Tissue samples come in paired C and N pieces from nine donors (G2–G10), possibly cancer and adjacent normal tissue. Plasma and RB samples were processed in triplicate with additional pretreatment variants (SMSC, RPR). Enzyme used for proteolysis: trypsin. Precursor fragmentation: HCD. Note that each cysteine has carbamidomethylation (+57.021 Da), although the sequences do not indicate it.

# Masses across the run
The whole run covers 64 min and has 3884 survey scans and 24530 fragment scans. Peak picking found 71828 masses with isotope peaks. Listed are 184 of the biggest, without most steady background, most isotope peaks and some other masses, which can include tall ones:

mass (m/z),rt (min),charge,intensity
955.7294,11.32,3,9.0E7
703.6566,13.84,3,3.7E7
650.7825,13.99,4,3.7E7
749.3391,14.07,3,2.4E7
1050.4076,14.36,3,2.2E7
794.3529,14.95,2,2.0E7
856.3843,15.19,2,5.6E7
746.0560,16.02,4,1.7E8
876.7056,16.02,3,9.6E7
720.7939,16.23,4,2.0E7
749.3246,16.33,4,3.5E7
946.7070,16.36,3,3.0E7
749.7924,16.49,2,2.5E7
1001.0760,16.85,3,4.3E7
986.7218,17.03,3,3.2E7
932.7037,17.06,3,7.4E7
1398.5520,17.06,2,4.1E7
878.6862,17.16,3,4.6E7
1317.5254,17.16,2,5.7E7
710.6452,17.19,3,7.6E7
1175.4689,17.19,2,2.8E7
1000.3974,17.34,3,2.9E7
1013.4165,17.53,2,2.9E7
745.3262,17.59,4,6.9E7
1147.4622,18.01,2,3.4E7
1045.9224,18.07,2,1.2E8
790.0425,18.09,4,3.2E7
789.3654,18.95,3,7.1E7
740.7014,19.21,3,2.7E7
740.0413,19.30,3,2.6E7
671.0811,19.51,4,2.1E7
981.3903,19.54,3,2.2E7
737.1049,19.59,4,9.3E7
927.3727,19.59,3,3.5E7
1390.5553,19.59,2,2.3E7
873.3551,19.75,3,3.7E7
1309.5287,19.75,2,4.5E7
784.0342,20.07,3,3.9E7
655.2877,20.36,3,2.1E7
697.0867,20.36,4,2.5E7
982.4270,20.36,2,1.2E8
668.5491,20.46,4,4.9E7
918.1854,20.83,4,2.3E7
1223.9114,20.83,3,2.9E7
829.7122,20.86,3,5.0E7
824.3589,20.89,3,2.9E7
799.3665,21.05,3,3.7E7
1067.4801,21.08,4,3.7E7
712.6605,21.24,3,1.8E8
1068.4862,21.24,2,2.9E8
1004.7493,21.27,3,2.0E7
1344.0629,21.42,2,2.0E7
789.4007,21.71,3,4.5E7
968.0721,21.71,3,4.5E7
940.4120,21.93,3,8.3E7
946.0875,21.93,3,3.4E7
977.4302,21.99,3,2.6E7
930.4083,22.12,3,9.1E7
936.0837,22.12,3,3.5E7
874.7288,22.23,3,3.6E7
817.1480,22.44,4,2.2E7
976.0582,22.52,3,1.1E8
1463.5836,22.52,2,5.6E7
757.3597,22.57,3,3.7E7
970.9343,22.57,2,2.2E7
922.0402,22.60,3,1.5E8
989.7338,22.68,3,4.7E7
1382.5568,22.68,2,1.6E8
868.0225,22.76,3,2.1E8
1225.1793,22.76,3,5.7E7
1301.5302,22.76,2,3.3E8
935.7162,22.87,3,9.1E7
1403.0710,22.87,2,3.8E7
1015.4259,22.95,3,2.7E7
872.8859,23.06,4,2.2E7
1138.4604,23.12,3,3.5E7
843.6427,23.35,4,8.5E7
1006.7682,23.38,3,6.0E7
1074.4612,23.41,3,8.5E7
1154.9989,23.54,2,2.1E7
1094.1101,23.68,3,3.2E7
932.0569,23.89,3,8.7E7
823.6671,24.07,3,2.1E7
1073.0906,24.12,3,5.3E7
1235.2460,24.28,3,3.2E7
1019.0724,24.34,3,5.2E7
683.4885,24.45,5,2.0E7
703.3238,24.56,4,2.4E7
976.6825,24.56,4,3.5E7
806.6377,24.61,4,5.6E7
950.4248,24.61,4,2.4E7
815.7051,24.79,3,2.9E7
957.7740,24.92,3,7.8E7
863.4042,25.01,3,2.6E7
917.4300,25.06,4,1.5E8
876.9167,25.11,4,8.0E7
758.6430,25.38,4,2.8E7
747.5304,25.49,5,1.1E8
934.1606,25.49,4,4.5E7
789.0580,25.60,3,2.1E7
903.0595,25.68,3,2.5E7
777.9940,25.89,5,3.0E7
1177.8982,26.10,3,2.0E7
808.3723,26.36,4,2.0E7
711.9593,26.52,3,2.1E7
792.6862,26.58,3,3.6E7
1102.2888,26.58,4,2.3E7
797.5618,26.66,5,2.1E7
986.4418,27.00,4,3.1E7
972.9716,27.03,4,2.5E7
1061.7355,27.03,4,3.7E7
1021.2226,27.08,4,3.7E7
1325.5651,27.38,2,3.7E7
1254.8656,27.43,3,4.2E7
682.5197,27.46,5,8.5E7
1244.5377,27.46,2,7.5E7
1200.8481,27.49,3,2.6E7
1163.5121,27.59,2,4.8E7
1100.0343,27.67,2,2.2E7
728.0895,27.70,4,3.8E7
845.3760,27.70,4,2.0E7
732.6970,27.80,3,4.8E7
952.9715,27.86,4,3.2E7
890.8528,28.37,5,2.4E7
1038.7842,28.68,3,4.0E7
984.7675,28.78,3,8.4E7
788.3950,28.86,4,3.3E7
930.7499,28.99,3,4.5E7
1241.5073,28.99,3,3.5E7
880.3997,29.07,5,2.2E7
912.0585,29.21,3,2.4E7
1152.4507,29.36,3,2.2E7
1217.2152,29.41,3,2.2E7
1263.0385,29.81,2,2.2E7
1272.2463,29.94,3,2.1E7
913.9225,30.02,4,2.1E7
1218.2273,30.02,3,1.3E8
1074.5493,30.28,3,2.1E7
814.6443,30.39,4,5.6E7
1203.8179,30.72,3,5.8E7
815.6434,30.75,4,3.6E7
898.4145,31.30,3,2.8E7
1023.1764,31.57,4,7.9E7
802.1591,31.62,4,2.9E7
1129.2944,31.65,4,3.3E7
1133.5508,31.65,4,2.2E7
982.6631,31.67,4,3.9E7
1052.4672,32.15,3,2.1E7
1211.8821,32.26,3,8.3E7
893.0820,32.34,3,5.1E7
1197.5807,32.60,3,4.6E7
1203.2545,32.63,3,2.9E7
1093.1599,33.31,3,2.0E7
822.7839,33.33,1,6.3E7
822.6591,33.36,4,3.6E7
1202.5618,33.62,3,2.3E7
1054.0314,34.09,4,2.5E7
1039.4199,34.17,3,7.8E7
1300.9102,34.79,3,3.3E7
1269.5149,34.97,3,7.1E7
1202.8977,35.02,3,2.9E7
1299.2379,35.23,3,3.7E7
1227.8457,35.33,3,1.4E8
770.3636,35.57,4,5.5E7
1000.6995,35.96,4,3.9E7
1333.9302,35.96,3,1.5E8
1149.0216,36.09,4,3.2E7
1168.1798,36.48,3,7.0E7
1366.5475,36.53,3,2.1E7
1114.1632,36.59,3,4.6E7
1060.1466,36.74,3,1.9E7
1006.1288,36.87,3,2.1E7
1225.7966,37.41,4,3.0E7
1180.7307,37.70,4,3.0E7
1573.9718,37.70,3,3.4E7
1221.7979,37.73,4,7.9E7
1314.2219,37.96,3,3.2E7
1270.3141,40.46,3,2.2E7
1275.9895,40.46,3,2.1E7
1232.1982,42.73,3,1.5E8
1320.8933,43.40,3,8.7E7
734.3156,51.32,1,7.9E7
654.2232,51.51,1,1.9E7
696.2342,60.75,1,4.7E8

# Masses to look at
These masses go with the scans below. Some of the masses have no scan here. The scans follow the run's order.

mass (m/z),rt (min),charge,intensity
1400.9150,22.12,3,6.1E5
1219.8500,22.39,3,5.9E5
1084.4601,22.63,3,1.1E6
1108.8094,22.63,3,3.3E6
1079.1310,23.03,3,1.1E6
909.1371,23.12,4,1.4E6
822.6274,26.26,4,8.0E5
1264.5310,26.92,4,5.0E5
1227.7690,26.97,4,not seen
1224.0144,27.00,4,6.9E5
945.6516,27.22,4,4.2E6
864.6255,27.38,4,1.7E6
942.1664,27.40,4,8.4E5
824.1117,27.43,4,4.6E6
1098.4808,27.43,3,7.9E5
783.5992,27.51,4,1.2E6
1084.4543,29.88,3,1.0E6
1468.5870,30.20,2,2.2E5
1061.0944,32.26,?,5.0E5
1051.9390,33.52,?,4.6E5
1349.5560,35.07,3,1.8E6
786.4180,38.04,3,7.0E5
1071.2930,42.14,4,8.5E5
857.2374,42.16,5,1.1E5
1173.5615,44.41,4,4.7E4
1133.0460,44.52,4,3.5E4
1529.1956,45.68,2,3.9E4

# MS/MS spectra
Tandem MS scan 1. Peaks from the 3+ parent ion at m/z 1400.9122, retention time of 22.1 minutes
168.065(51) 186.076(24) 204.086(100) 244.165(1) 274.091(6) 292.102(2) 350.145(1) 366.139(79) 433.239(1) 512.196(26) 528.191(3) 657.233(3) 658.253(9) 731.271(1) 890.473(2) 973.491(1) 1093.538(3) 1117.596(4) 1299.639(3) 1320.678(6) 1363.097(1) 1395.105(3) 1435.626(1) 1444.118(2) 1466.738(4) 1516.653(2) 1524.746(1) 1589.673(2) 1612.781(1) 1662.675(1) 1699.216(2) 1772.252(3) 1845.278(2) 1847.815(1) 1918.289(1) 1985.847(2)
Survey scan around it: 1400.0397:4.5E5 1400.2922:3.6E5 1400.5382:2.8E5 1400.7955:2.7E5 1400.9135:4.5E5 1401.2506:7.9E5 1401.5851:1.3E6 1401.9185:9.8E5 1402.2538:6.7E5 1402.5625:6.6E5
What each peak is:
433.239	y4
890.473	y8
168.065	ox HexNAc-2H2O
186.076	ox HexNAc-H2O
204.086	ox HexNAc
274.091	ox NeuAc-H2O
292.102	ox NeuAc
366.139	ox HexHexNAc
512.196	ox HexHexNAcFuc
528.191	ox Hex2HexNAc
657.233	ox HexHexNAcNeuAc
1117.596	Y0
1320.678	Y1
1466.738	Y1+Fuc
Best hit: VQPFN(+3081.09)VTQGK at M+2 [90%]

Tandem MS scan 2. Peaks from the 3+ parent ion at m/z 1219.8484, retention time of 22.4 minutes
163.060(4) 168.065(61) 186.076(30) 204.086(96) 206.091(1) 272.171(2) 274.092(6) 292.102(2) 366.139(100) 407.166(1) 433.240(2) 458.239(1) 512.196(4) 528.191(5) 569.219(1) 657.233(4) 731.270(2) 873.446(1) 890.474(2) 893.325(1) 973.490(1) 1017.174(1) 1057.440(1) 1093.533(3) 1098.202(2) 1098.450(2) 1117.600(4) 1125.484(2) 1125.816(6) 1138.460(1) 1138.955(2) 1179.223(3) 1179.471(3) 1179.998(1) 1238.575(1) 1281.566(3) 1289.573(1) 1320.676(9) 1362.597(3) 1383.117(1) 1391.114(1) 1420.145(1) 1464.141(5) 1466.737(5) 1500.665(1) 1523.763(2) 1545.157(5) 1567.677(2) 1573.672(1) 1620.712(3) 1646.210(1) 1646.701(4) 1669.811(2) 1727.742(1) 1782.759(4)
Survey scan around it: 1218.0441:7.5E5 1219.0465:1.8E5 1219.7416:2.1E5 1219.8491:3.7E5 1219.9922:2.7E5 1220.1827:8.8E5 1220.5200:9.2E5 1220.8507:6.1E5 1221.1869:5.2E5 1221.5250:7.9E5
What each peak is:
433.240	y4
890.474	y8
873.446	y8-NH3
168.065	ox HexNAc-2H2O
186.076	ox HexNAc-H2O
204.086	ox HexNAc
366.139	ox HexHexNAc
512.196	ox HexHexNAcFuc
528.191	ox Hex2HexNAc
1117.600	Y0
1320.676	Y1
1466.737	Y1+Fuc
1523.763	Y2
1669.811	Y2+Fuc
458.239	internal PFNV
Best hit: VQPFNVTQGK with an N-glycan of about 2540 Da, composition not settled [90%]

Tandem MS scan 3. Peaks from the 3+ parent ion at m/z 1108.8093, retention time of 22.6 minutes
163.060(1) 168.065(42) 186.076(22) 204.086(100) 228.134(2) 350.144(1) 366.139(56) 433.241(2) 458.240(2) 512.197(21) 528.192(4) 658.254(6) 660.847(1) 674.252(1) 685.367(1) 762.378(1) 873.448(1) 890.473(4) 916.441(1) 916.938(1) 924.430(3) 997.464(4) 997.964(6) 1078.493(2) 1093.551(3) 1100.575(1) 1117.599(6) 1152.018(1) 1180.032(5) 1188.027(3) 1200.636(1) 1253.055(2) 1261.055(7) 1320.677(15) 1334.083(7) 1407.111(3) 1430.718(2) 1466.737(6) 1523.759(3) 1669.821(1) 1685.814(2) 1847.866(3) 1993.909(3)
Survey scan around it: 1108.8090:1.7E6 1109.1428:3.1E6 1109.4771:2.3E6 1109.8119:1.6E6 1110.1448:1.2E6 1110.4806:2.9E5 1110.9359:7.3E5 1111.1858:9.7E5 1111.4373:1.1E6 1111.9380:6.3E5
What each peak is:
433.241	y4
890.473	y8
228.134	b2
685.367	b6
873.448	y8-NH3
168.065	ox HexNAc-2H2O
186.076	ox HexNAc-H2O
204.086	ox HexNAc
366.139	ox HexHexNAc
512.197	ox HexHexNAcFuc
528.192	ox Hex2HexNAc
660.847	Y1 2+
762.378	Y2 2+
924.430	Y4 2+
1117.599	Y0
1320.677	Y1
1466.737	Y1+Fuc
1523.759	Y2
1669.821	Y2+Fuc
1685.814	Y3
1847.866	Y4
458.240	internal PFNV
Best hit: VQPFNVTQGK carrying about 2206 Da of N-glycan of unsettled composition, taking the precursor as the M+1 isotope peak [90%]

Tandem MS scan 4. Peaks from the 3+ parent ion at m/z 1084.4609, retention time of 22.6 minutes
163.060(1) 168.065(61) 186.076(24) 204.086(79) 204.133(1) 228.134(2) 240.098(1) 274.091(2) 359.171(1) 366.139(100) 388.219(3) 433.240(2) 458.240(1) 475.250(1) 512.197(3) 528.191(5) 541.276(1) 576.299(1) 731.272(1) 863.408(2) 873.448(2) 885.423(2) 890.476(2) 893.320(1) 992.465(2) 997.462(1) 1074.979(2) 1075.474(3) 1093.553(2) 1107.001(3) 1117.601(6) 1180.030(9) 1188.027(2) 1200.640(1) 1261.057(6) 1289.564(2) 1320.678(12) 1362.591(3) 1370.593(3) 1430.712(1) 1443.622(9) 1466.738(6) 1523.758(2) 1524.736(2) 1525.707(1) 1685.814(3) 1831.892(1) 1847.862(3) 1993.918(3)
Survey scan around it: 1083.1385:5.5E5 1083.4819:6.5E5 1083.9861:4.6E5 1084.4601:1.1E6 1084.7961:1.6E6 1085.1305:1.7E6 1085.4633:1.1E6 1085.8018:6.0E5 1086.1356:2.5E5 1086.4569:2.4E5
What each peak is:
204.133	y2
433.240	y4
890.476	y8
228.134	b2
873.448	y8-NH3
168.065	ox HexNAc-2H2O
186.076	ox HexNAc-H2O
204.086	ox HexNAc
366.139	ox HexHexNAc
512.197	ox HexHexNAcFuc
528.191	ox Hex2HexNAc
1117.601	Y0
1320.678	Y1
1466.738	Y1+Fuc
1523.758	Y2
1685.814	Y3
1847.862	Y4
359.171	internal PFN
458.240	internal PFNV
Best hit: VQPFN(+2133.77)VTQGK [90%]

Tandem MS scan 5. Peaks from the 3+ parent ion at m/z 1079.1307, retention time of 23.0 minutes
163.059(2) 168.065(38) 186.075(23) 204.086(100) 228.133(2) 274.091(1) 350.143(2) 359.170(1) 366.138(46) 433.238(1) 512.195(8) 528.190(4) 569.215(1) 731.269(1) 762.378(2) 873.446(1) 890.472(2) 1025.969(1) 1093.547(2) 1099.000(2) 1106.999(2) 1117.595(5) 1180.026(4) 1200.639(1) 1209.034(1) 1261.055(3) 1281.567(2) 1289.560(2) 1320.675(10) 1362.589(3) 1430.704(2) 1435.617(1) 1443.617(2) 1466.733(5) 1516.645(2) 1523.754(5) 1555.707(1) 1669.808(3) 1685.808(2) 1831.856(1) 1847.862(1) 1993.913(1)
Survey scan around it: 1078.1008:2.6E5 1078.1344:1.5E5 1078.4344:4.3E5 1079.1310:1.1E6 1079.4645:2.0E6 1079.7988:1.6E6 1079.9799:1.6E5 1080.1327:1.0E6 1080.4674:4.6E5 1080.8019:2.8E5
What each peak is:
433.238	y4
890.472	y8
228.133	b2
873.446	y8-NH3
168.065	ox HexNAc-2H2O
186.075	ox HexNAc-H2O
204.086	ox HexNAc
366.138	ox HexHexNAc
512.195	ox HexHexNAcFuc
528.190	ox Hex2HexNAc
762.378	Y2 2+
1117.595	Y0
1320.675	Y1
1466.733	Y1+Fuc
1523.754	Y2
1669.808	Y2+Fuc
1685.808	Y3
1847.862	Y4
359.170	internal PFN
Best hit: VQPFNVTQGK with an N-glycan of about 2118 Da, composition not settled [90%]

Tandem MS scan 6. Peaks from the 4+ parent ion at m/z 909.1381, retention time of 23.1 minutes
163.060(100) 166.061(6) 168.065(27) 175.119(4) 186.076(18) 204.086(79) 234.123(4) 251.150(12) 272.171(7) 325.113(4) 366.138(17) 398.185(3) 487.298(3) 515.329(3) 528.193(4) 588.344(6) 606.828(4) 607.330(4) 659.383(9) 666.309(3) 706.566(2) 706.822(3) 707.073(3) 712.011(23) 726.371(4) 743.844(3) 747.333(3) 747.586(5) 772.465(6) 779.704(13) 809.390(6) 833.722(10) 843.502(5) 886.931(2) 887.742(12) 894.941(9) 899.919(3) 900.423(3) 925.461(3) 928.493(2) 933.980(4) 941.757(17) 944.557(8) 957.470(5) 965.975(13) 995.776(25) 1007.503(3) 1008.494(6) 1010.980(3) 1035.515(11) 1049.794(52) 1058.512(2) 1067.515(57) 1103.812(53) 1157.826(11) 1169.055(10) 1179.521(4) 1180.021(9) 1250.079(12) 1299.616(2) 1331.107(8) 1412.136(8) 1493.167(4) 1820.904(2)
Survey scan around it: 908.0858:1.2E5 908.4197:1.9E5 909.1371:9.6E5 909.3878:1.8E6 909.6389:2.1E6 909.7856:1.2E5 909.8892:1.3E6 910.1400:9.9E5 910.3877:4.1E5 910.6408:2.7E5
What each peak is:
175.119	y1
272.171	y2
487.298	y4
588.344	y5
659.383	y6
772.465	y7
843.502	y8
944.557	y9
251.150	b2
398.185	b3
900.423	y16-H2O 2+
168.065	ox HexNAc-2H2O
186.076	ox HexNAc-H2O
204.086	ox HexNAc
366.138	ox HexHexNAc
528.193	ox Hex2HexNAc
706.566	Y5 4+
712.011	Y1 3+
779.704	Y2 3+
833.722	Y3 3+
887.742	Y4 3+
941.757	Y5 3+
965.975	Y0 2+
1067.515	Y1 2+
1169.055	Y2 2+
1250.079	Y3 2+
1331.107	Y4 2+
1412.136	Y5 2+
706.822	Y5 4+ 13C
707.073	Y5 4+ 13C2
Best hit: IHM(+15.99)DCSN(+1702.58)LTALATSKPR [90%]

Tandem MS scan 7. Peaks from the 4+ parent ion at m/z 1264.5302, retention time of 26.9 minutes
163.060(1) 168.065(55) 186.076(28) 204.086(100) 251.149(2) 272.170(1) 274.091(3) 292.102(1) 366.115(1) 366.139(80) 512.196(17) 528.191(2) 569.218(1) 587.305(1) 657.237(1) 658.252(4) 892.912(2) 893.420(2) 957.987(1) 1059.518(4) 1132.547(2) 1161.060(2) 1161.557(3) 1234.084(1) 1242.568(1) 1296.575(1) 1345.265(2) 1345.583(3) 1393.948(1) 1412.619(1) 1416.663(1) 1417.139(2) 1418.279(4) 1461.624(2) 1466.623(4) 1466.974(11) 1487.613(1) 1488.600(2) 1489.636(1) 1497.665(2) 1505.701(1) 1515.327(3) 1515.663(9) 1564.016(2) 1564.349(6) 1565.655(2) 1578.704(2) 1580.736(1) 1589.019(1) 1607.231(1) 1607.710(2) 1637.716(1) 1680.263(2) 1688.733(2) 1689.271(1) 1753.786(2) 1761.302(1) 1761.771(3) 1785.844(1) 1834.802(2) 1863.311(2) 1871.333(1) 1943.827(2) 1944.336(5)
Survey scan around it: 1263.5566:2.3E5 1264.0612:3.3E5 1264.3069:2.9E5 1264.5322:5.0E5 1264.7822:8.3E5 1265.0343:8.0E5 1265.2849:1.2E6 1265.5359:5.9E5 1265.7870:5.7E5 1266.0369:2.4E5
What each peak is: none made
Best hit: unassigned

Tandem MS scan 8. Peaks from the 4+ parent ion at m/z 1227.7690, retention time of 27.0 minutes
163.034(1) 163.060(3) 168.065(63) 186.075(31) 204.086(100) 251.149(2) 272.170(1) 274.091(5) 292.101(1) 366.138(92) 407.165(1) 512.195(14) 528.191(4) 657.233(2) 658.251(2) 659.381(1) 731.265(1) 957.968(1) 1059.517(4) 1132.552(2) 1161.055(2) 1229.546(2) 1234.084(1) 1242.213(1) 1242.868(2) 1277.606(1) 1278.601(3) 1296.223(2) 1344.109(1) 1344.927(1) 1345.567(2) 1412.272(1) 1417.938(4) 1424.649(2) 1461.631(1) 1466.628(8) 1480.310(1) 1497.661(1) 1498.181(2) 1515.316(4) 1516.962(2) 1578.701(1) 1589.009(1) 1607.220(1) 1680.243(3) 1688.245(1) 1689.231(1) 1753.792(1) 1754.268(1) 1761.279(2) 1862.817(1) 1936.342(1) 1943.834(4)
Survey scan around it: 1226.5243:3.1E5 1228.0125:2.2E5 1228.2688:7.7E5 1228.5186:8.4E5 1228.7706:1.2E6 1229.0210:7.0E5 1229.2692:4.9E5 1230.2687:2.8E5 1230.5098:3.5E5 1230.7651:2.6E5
What each peak is: none made
Best hit: none found

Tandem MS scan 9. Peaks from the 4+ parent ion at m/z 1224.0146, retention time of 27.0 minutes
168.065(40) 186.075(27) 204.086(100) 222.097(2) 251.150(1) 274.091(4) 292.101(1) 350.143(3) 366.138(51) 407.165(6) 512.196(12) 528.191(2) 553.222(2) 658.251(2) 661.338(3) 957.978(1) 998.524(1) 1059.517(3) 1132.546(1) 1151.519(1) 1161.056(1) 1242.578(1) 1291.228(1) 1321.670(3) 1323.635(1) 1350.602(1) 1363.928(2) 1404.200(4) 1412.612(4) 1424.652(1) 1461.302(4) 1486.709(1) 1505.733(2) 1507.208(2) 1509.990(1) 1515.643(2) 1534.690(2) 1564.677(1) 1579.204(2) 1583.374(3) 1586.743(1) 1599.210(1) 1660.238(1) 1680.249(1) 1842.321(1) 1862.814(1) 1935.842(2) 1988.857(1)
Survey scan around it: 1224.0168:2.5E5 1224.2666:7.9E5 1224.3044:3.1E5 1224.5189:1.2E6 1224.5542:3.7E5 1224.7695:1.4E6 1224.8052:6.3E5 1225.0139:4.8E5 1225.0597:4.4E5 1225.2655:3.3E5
What each peak is: none made
Best hit: not identified

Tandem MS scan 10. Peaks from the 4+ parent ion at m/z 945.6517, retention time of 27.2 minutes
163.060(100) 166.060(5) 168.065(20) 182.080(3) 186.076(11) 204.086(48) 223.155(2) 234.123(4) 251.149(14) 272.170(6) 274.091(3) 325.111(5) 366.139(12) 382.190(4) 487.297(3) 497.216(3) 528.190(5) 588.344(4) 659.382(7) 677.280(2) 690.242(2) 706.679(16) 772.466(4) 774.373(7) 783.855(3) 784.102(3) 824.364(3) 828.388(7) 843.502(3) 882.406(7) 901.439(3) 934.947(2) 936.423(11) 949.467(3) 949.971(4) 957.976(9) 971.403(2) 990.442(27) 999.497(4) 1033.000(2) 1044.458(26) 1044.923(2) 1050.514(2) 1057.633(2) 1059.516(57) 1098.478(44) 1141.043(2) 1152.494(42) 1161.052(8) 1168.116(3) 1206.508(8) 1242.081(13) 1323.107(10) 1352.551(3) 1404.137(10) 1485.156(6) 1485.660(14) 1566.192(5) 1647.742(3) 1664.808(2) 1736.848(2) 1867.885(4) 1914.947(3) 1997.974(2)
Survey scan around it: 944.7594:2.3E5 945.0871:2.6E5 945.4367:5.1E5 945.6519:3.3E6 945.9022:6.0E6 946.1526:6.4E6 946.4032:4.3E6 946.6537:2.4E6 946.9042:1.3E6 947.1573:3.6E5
What each peak is:
272.170	y2
487.297	y4
588.344	y5
659.382	y6
772.466	y7
843.502	y8
1057.633	y10
1664.808	y15
901.439	y16 2+
251.149	b2
382.190	b3
497.216	b4
971.403	b8
223.155	a2
168.065	ox HexNAc-2H2O
186.076	ox HexNAc-H2O
204.086	ox HexNAc
366.139	ox HexHexNAc
528.190	ox Hex2HexNAc
706.679	Y1 3+
774.373	Y2 3+
828.388	Y3 3+
882.406	Y4 3+
936.423	Y5 3+
957.976	Y0 2+
1059.516	Y1 2+
1161.052	Y2 2+
1242.081	Y3 2+
1323.107	Y4 2+
1404.137	Y5 2+
1914.947	Y0
Best hit: IHMDCSN(+1864.63)LTALATSKPR [90%]

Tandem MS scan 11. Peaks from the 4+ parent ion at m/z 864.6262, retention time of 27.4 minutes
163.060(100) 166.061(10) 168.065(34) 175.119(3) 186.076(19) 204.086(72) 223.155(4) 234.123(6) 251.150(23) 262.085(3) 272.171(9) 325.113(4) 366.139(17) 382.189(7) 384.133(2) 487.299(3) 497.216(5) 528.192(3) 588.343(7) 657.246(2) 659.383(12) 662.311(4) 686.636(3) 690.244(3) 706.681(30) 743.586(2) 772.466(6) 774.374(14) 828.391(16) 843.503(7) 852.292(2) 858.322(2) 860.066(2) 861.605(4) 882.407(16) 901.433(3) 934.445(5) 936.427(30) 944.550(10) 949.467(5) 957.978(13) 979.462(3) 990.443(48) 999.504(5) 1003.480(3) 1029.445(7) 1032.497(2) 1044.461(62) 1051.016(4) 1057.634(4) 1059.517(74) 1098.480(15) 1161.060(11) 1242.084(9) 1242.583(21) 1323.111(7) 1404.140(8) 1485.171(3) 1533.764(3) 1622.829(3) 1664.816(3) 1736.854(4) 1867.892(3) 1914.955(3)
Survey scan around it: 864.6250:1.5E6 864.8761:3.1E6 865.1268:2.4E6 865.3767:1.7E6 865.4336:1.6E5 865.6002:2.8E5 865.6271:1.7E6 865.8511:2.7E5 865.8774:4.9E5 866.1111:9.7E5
What each peak is:
175.119	y1
272.171	y2
487.299	y4
588.343	y5
659.383	y6
772.466	y7
843.503	y8
944.550	y9
1057.634	y10
1533.764	y14
1664.816	y15
901.433	y16 2+
251.150	b2
382.189	b3
497.216	b4
657.246	b5
858.322	b7
223.155	a2
168.065	ox HexNAc-2H2O
186.076	ox HexNAc-H2O
204.086	ox HexNAc
366.139	ox HexHexNAc
528.192	ox Hex2HexNAc
706.681	Y1 3+
774.374	Y2 3+
828.391	Y3 3+
882.407	Y4 3+
936.427	Y5 3+
957.978	Y0 2+
1059.517	Y1 2+
1161.060	Y2 2+
1242.084	Y3 2+
1323.111	Y4 2+
1404.140	Y5 2+
1914.955	Y0
384.133	internal HMD
1242.583	Y3 2+ 13C
Best hit: IHMDCSN(+1540.53)LTALATSKPR [90%]

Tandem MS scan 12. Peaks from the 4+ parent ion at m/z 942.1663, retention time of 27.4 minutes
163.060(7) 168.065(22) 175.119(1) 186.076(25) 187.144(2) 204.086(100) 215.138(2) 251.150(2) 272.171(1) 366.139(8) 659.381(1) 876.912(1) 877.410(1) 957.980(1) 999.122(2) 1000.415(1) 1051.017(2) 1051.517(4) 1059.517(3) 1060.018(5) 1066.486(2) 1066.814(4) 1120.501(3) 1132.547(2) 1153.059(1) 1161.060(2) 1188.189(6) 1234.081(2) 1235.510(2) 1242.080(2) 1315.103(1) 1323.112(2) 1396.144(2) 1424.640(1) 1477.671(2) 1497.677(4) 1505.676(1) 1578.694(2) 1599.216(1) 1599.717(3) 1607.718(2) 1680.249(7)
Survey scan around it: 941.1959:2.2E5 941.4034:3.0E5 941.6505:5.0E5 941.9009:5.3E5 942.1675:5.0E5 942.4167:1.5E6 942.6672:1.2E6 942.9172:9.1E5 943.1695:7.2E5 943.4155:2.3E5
What each peak is:
175.119	y1
272.171	y2
659.381	y6
251.150	b2
1497.677	b14-H2O
168.065	ox HexNAc-2H2O
186.076	ox HexNAc-H2O
204.086	ox HexNAc
366.139	ox HexHexNAc
957.980	Y0 2+
1059.517	Y1 2+
1132.547	Y1+Fuc 2+
1161.060	Y2 2+
1234.081	Y2+Fuc 2+
1242.080	Y3 2+
1323.112	Y4 2+
187.144	internal LT-CO
215.138	internal LT
1060.018	Y1 2+ 13C
Best hit: IHMDCSN(+1850.69)LTALATSKPR [90%]

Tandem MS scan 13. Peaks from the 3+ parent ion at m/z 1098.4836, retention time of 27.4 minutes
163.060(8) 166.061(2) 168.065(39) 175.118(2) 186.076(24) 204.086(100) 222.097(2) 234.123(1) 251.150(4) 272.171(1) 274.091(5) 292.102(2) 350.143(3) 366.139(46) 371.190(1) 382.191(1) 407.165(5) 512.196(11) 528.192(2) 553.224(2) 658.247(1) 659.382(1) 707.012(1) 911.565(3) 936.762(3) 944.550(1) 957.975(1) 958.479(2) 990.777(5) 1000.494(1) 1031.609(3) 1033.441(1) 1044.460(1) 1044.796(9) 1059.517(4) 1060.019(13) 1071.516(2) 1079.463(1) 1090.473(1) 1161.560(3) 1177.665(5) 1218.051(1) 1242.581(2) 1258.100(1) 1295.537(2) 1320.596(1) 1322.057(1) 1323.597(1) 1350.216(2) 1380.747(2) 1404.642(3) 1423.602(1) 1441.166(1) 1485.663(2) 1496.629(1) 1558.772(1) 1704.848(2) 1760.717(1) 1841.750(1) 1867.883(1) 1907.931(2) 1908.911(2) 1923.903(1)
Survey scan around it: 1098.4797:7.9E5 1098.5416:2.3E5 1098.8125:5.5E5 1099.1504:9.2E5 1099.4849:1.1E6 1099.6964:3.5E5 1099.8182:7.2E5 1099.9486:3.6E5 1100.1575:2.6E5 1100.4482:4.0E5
What each peak is:
175.118	y1
272.171	y2
659.382	y6
944.550	y9
251.150	b2
382.191	b3
168.065	ox HexNAc-2H2O
186.076	ox HexNAc-H2O
204.086	ox HexNAc
366.139	ox HexHexNAc
528.192	ox Hex2HexNAc
957.975	Y0 2+
1059.517	Y1 2+
958.479	Y0 2+ 13C
Best hit: IHMDCSNLTALATSKPR plus an N-glycan near 1378 Da; its composition is open [90%]

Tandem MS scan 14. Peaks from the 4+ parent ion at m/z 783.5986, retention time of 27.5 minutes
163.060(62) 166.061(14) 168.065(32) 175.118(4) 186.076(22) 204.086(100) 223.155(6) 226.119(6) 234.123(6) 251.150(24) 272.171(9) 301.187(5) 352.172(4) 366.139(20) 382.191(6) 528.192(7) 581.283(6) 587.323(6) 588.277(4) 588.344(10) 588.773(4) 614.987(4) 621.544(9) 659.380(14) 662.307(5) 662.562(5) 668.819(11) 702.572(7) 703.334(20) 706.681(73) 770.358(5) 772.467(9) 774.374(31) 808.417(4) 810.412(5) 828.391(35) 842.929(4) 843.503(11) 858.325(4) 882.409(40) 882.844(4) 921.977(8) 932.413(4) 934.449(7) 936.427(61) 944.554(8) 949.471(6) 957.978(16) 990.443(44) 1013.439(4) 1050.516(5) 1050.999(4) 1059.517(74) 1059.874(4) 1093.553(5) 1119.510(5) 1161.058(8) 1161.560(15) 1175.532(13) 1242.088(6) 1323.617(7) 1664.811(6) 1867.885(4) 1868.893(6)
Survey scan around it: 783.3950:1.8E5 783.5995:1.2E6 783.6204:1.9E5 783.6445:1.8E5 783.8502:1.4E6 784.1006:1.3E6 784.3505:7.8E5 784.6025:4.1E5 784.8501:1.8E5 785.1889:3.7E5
What each peak is:
175.118	y1
272.171	y2
588.344	y5
659.380	y6
772.467	y7
843.503	y8
944.554	y9
1664.811	y15
251.150	b2
382.191	b3
858.325	b7
223.155	a2
168.065	ox HexNAc-2H2O
186.076	ox HexNAc-H2O
204.086	ox HexNAc
366.139	ox HexHexNAc
528.192	ox Hex2HexNAc
621.544	Y3 4+
702.572	Y5 4+
706.681	Y1 3+
774.374	Y2 3+
828.391	Y3 3+
882.409	Y4 3+
936.427	Y5 3+
957.978	Y0 2+
1059.517	Y1 2+
1161.058	Y2 2+
1242.088	Y3 2+
1161.560	Y2 2+ 13C
Best hit: IHMDCSN(+1216.42)LTALATSKPR [90%]

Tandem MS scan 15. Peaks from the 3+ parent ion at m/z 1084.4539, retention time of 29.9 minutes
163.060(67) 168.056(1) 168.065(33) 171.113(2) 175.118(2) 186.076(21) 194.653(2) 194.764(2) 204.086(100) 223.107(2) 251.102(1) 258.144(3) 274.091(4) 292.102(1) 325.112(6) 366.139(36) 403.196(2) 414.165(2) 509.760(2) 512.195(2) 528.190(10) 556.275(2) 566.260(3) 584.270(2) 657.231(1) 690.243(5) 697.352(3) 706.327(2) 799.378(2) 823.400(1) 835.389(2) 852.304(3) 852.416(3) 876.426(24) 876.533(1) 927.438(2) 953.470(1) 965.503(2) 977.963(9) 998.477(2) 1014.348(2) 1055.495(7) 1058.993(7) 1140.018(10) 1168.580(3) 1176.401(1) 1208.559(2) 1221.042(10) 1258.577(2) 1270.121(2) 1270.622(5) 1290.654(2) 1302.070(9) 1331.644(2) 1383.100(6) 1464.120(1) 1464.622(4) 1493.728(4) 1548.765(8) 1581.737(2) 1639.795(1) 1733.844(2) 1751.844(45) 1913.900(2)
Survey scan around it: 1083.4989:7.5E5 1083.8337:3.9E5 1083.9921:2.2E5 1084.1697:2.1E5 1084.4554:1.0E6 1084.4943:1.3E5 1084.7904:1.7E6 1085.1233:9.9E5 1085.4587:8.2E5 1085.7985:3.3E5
What each peak is:
852.416	y8
965.503	y9
171.113	b2
258.144	b3
584.270	b5
697.352	b6
953.470	b9
835.389	y8-NH3
556.275	y10-NH3 2+
403.196	b4-H2O
566.260	b5-H2O
168.065	ox HexNAc-2H2O
186.076	ox HexNAc-H2O
204.086	ox HexNAc
366.139	ox HexHexNAc
528.190	ox Hex2HexNAc
706.327	Y3 3+
876.426	Y1 2+
977.963	Y2 2+
1058.993	Y3 2+
1140.018	Y4 2+
1221.042	Y5 2+
1548.765	Y0
1751.844	Y1
223.107	internal SY-CO
251.102	internal SY
414.165	internal SYY
Best hit: GISYYIGAQSNFTK with an N-glycan of about 1703 Da, composition not settled [90%]

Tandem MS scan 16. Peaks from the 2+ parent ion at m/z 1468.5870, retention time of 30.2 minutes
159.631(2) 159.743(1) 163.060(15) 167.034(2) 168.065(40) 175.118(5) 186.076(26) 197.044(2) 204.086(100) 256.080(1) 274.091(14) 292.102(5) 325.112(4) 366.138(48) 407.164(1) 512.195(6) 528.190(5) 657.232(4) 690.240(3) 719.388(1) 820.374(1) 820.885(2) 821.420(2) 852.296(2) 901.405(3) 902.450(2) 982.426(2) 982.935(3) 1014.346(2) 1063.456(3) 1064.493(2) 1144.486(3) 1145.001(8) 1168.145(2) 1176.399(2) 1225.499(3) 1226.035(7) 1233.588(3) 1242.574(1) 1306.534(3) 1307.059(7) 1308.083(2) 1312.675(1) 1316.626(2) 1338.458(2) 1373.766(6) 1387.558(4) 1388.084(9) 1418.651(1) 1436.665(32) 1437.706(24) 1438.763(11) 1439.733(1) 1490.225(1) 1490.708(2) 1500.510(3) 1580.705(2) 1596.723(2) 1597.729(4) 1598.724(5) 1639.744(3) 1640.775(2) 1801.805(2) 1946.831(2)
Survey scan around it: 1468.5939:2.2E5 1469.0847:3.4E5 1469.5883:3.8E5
What each peak is: none made
Best hit: unassigned

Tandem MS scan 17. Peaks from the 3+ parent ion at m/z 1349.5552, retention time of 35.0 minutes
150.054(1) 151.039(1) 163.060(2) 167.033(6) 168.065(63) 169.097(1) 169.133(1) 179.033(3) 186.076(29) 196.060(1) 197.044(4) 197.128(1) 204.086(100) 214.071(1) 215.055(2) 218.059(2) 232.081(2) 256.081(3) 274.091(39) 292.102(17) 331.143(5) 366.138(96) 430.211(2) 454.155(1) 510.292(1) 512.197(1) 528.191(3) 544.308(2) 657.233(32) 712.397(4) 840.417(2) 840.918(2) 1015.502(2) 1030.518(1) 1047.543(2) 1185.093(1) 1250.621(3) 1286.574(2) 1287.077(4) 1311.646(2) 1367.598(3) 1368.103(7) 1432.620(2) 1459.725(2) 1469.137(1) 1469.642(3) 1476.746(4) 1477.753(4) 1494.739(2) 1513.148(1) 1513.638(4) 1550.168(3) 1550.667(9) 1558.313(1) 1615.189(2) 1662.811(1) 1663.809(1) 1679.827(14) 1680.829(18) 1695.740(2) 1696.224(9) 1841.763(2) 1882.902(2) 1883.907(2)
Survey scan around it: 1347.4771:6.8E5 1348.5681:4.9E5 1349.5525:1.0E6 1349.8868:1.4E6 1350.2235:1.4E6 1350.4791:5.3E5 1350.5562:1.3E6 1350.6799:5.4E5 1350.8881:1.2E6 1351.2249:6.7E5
What each peak is:
1047.543	y9
218.059	b2
331.143	b3
430.211	b4
1030.518	y9-NH3
168.065	ox HexNAc-2H2O
186.076	ox HexNAc-H2O
204.086	ox HexNAc
274.091	ox NeuAc-H2O
292.102	ox NeuAc
366.138	ox HexHexNAc
528.191	ox Hex2HexNAc
657.233	ox HexHexNAcNeuAc
840.417	Y1 2+
1476.746	Y0
1679.827	Y1
1882.902	Y2
169.133	internal VP-CO
197.128	internal VP
510.292	internal PVLAE
840.918	Y1 2+ 13C
1477.753	Y0 13C
1680.829	Y1 13C
1883.907	Y2 13C
Best hit: CGLVPVLAENYNK carrying about 2570 Da of N-glycan of unsettled composition [90%]

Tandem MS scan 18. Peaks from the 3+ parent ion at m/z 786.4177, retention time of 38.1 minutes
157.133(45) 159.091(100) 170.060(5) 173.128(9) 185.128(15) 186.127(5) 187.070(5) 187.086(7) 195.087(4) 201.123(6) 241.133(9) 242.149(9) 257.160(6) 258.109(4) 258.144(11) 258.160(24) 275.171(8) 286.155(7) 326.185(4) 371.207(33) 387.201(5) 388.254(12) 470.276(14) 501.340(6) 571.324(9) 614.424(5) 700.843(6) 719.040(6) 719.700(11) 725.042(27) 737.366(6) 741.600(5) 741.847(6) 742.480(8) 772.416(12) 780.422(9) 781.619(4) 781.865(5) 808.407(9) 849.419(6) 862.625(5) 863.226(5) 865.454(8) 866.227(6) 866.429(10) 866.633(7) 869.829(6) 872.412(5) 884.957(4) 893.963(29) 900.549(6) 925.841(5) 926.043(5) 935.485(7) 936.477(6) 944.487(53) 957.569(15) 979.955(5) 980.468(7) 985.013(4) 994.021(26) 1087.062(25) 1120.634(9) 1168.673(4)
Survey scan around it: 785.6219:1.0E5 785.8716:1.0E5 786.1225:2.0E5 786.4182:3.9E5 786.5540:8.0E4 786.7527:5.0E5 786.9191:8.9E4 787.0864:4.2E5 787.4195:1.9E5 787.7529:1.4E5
What each peak is:
275.171	y2
388.254	y3
501.340	y4
614.424	y5
742.480	y7
900.549	y9
957.569	y10
1120.634	y11
772.416	y15 2+
865.454	y16 2+
893.963	y17 2+
944.487	y18 2+
994.021	y19 2+
1087.062	y20 2+
725.042	y20 3+
185.128	b2
371.207	b3
470.276	b4
571.324	b5
700.843	b12 2+
872.412	b17 2+
257.160	y2-H2O
258.144	y2-NH3
884.957	y17-H2O 2+
935.485	y18-H2O 2+
985.013	y19-H2O 2+
157.133	a2
173.128	internal VT-CO
195.087	internal GH
201.123	internal VT
242.149	internal LQ
258.160	internal WV-CO
286.155	internal WV
387.201	internal WVT
159.091	Imm-W
Best hit: AIWVTGWGHTQYGGTGALILQK [99%]

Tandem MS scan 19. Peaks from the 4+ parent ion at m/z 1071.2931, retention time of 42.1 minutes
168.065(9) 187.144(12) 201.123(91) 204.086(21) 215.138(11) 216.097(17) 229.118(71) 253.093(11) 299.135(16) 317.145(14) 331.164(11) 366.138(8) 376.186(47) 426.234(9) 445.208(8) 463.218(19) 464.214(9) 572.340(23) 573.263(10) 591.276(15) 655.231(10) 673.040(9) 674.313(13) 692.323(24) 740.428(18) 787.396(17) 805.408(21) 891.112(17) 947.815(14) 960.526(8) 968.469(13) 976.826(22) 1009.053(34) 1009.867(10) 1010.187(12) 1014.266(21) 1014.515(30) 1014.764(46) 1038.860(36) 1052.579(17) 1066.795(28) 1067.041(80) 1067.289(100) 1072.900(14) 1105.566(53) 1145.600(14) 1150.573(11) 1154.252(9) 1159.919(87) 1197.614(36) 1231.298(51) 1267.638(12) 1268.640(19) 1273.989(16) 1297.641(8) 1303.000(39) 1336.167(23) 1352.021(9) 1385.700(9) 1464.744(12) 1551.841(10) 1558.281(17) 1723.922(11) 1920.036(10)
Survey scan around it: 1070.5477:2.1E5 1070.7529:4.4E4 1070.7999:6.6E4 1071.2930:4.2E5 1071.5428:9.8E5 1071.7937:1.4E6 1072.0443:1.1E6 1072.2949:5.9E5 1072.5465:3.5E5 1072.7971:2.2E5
What each peak is:
572.340	y5
740.428	y7
1551.841	y14
1723.922	y16
1920.036	y18
960.526	y18 2+
1009.053	y19 2+
673.040	y19 3+
1052.579	y20 2+
1145.600	y22 2+
1267.638	y24 2+
1336.167	y25 2+
891.112	y25 3+
1385.700	y26 2+
947.815	y27 3+
1464.744	y28 2+
976.826	y28 3+
1038.860	y30 3+
1105.566	y32 3+
1159.919	y33 3+
1197.614	y34 3+
1231.298	y35 3+
1273.989	y36 3+
1303.000	y37 3+
1352.021	y38 3+
1014.266	y38 4+
229.118	b2
376.186	b3
463.218	b4
591.276	b5
692.323	b6
805.408	b7
968.469	b8
445.208	b4-H2O
573.263	b5-H2O
674.313	b6-H2O
787.396	b7-H2O
1150.573	b10-H2O
201.123	a2
1066.795	prec-H2O 4+
1067.041	prec-NH3 4+
187.144	internal TL-CO
215.138	internal TL
216.097	internal SQ
253.093	internal HD
299.135	internal SQT-H2O
317.145	internal SQT
426.234	internal PTNL
464.214	internal FSQT
1014.515	y38 4+ 13C
1014.764	y38 4+ 13C2
1067.289	prec-NH3 4+ 13C
Best hit: DLFSQTLYTVSVSAVHDEGESPPVTAQETTRPVPAPTNLK [99%]

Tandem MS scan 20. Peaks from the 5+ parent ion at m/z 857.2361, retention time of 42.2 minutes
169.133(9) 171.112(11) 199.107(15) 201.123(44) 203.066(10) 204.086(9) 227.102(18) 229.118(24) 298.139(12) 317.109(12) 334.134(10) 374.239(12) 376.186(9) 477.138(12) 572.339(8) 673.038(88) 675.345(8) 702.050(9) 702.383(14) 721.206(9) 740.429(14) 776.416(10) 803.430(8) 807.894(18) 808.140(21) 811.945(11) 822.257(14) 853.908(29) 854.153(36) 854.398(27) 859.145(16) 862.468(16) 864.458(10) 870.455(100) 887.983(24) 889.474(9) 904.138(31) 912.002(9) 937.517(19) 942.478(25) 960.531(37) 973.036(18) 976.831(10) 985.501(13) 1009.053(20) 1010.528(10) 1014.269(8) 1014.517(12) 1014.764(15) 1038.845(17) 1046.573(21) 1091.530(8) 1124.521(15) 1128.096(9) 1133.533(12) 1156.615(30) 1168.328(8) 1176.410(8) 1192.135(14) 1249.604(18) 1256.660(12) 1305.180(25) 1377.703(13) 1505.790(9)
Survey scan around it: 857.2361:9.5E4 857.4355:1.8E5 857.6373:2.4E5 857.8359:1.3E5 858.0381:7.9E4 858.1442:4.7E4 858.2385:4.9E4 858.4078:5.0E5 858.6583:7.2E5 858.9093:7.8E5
The same neutral mass as scan 19, at another charge and at about the same time. Shared peaks include scan 19's b2, b3, y5, y7, y18 2+, y19 2+, y19 3+ and y28 3+.
What each peak is:
374.239	y3
572.339	y5
740.429	y7
811.945	y15 2+
862.468	y16 2+
912.002	y17 2+
960.531	y18 2+
1009.053	y19 2+
673.038	y19 3+
702.050	y20 3+
976.831	y28 3+
229.118	b2
376.186	b3
1133.533	b21 2+
803.430	y15-NH3 2+
1124.521	b21-H2O 2+
201.123	a2
702.383	y20 3+ 13C
Best hit: DLFSQTLYTVSVSAVHDEGESPPVTAQETTRPVPAPTNLK [90%]

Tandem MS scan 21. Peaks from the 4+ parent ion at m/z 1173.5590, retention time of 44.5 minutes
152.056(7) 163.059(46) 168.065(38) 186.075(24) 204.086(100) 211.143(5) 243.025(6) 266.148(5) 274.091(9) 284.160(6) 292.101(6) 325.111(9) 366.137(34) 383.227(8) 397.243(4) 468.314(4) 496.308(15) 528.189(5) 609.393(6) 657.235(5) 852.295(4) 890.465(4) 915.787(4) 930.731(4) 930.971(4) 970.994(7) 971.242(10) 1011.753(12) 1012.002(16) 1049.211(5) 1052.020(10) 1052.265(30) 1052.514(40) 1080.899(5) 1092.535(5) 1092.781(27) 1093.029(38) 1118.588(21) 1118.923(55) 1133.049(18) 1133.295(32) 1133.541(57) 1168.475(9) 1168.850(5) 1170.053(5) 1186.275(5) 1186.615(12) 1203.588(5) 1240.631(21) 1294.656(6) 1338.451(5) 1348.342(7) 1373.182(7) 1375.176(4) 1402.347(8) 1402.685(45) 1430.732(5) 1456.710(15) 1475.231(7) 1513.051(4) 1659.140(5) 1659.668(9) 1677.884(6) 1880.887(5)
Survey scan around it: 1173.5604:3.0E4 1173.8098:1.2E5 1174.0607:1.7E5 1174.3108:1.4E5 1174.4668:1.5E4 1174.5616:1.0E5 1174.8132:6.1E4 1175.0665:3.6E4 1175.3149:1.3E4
What each peak is: none made
Best hit: no confident match

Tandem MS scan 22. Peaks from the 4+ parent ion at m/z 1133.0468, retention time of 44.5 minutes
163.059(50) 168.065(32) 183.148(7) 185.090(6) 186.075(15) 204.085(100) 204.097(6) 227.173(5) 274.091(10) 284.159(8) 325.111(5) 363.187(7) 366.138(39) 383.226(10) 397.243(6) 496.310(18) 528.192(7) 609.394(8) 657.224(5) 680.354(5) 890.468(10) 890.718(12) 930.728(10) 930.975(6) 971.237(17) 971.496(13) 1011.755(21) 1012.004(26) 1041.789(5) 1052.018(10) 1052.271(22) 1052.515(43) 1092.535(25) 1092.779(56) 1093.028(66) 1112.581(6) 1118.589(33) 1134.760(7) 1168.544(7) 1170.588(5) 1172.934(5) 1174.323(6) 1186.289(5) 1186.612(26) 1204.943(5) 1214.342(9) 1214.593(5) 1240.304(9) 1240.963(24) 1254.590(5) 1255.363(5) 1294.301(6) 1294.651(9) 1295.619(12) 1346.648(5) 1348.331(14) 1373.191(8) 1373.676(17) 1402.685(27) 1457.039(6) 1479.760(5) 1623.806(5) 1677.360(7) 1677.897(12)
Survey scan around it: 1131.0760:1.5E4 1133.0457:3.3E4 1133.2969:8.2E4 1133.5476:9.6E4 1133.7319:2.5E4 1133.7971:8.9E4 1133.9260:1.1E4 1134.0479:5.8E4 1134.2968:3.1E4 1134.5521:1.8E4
What each peak is: none made
Best hit: unassigned

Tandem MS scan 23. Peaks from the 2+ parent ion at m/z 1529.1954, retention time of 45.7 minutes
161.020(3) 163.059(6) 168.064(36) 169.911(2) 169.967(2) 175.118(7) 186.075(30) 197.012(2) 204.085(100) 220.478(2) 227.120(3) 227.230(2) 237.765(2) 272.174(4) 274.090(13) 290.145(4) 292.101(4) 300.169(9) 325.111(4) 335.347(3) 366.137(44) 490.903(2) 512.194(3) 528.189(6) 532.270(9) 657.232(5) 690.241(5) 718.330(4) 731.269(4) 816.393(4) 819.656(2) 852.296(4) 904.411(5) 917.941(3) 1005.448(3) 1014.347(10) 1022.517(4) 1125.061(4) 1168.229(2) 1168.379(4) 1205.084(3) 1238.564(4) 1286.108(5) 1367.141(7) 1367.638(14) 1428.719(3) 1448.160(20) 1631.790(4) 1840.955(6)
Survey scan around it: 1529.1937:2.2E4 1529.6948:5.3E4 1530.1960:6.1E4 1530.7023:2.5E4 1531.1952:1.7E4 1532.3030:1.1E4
What each peak is:
175.118	y1
290.145	y2
532.270	y4
718.330	y6
904.411	y7
300.169	b2
272.174	a2
168.064	ox HexNAc-2H2O
186.075	ox HexNAc-H2O
204.085	ox HexNAc
366.137	ox HexHexNAc
528.189	ox Hex2HexNAc
1022.517	Y1 2+
1205.084	Y3 2+
1286.108	Y4 2+
1367.141	Y5 2+
1840.955	Y0
1367.638	Y5 2+ 13C
Best hit: LWLPVNLTWADLEDR with an N-glycan of about 1216 Da, composition not settled [90%]

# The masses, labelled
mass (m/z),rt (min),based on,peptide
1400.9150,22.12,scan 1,VQPFN(+3081.09)VTQGK at M+2
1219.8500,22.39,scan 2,"VQPFNVTQGK with an N-glycan of about 2540 Da, composition not settled"
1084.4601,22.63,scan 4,VQPFN(+2133.77)VTQGK
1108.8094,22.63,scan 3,"VQPFNVTQGK plus an N-glycan near 2206 Da; its composition is open, taking the precursor as the M+1 isotope peak"
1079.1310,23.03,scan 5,"VQPFNVTQGK with an N-glycan of about 2118 Da, composition not settled"
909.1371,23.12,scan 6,IHM(+15.99)DCSN(+1702.58)LTALATSKPR
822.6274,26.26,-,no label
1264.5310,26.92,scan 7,no label
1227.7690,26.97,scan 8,no label
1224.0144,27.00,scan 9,no label
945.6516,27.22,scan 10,IHMDCSN(+1864.63)LTALATSKPR
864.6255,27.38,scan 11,IHMDCSN(+1540.53)LTALATSKPR
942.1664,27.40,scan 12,IHMDCSN(+1850.69)LTALATSKPR
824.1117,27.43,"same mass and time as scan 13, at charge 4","IHMDCSNLTALATSKPR with an N-glycan of about 1378 Da, composition not settled"
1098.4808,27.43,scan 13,IHMDCSNLTALATSKPR carrying about 1378 Da of N-glycan of unsettled composition
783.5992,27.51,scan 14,IHMDCSN(+1216.42)LTALATSKPR
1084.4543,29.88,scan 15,GISYYIGAQSNFTK carrying about 1703 Da of N-glycan of unsettled composition
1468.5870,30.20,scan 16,no label
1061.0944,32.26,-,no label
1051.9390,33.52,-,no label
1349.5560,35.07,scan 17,"CGLVPVLAENYNK with an N-glycan of about 2570 Da, composition not settled"
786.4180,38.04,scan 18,AIWVTGWGHTQYGGTGALILQK
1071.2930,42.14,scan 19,DLFSQTLYTVSVSAVHDEGESPPVTAQETTRPVPAPTNLK
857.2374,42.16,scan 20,DLFSQTLYTVSVSAVHDEGESPPVTAQETTRPVPAPTNLK
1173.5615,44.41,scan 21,no label
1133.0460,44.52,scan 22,no label
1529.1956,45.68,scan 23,LWLPVNLTWADLEDR plus an N-glycan near 1216 Da; its composition is open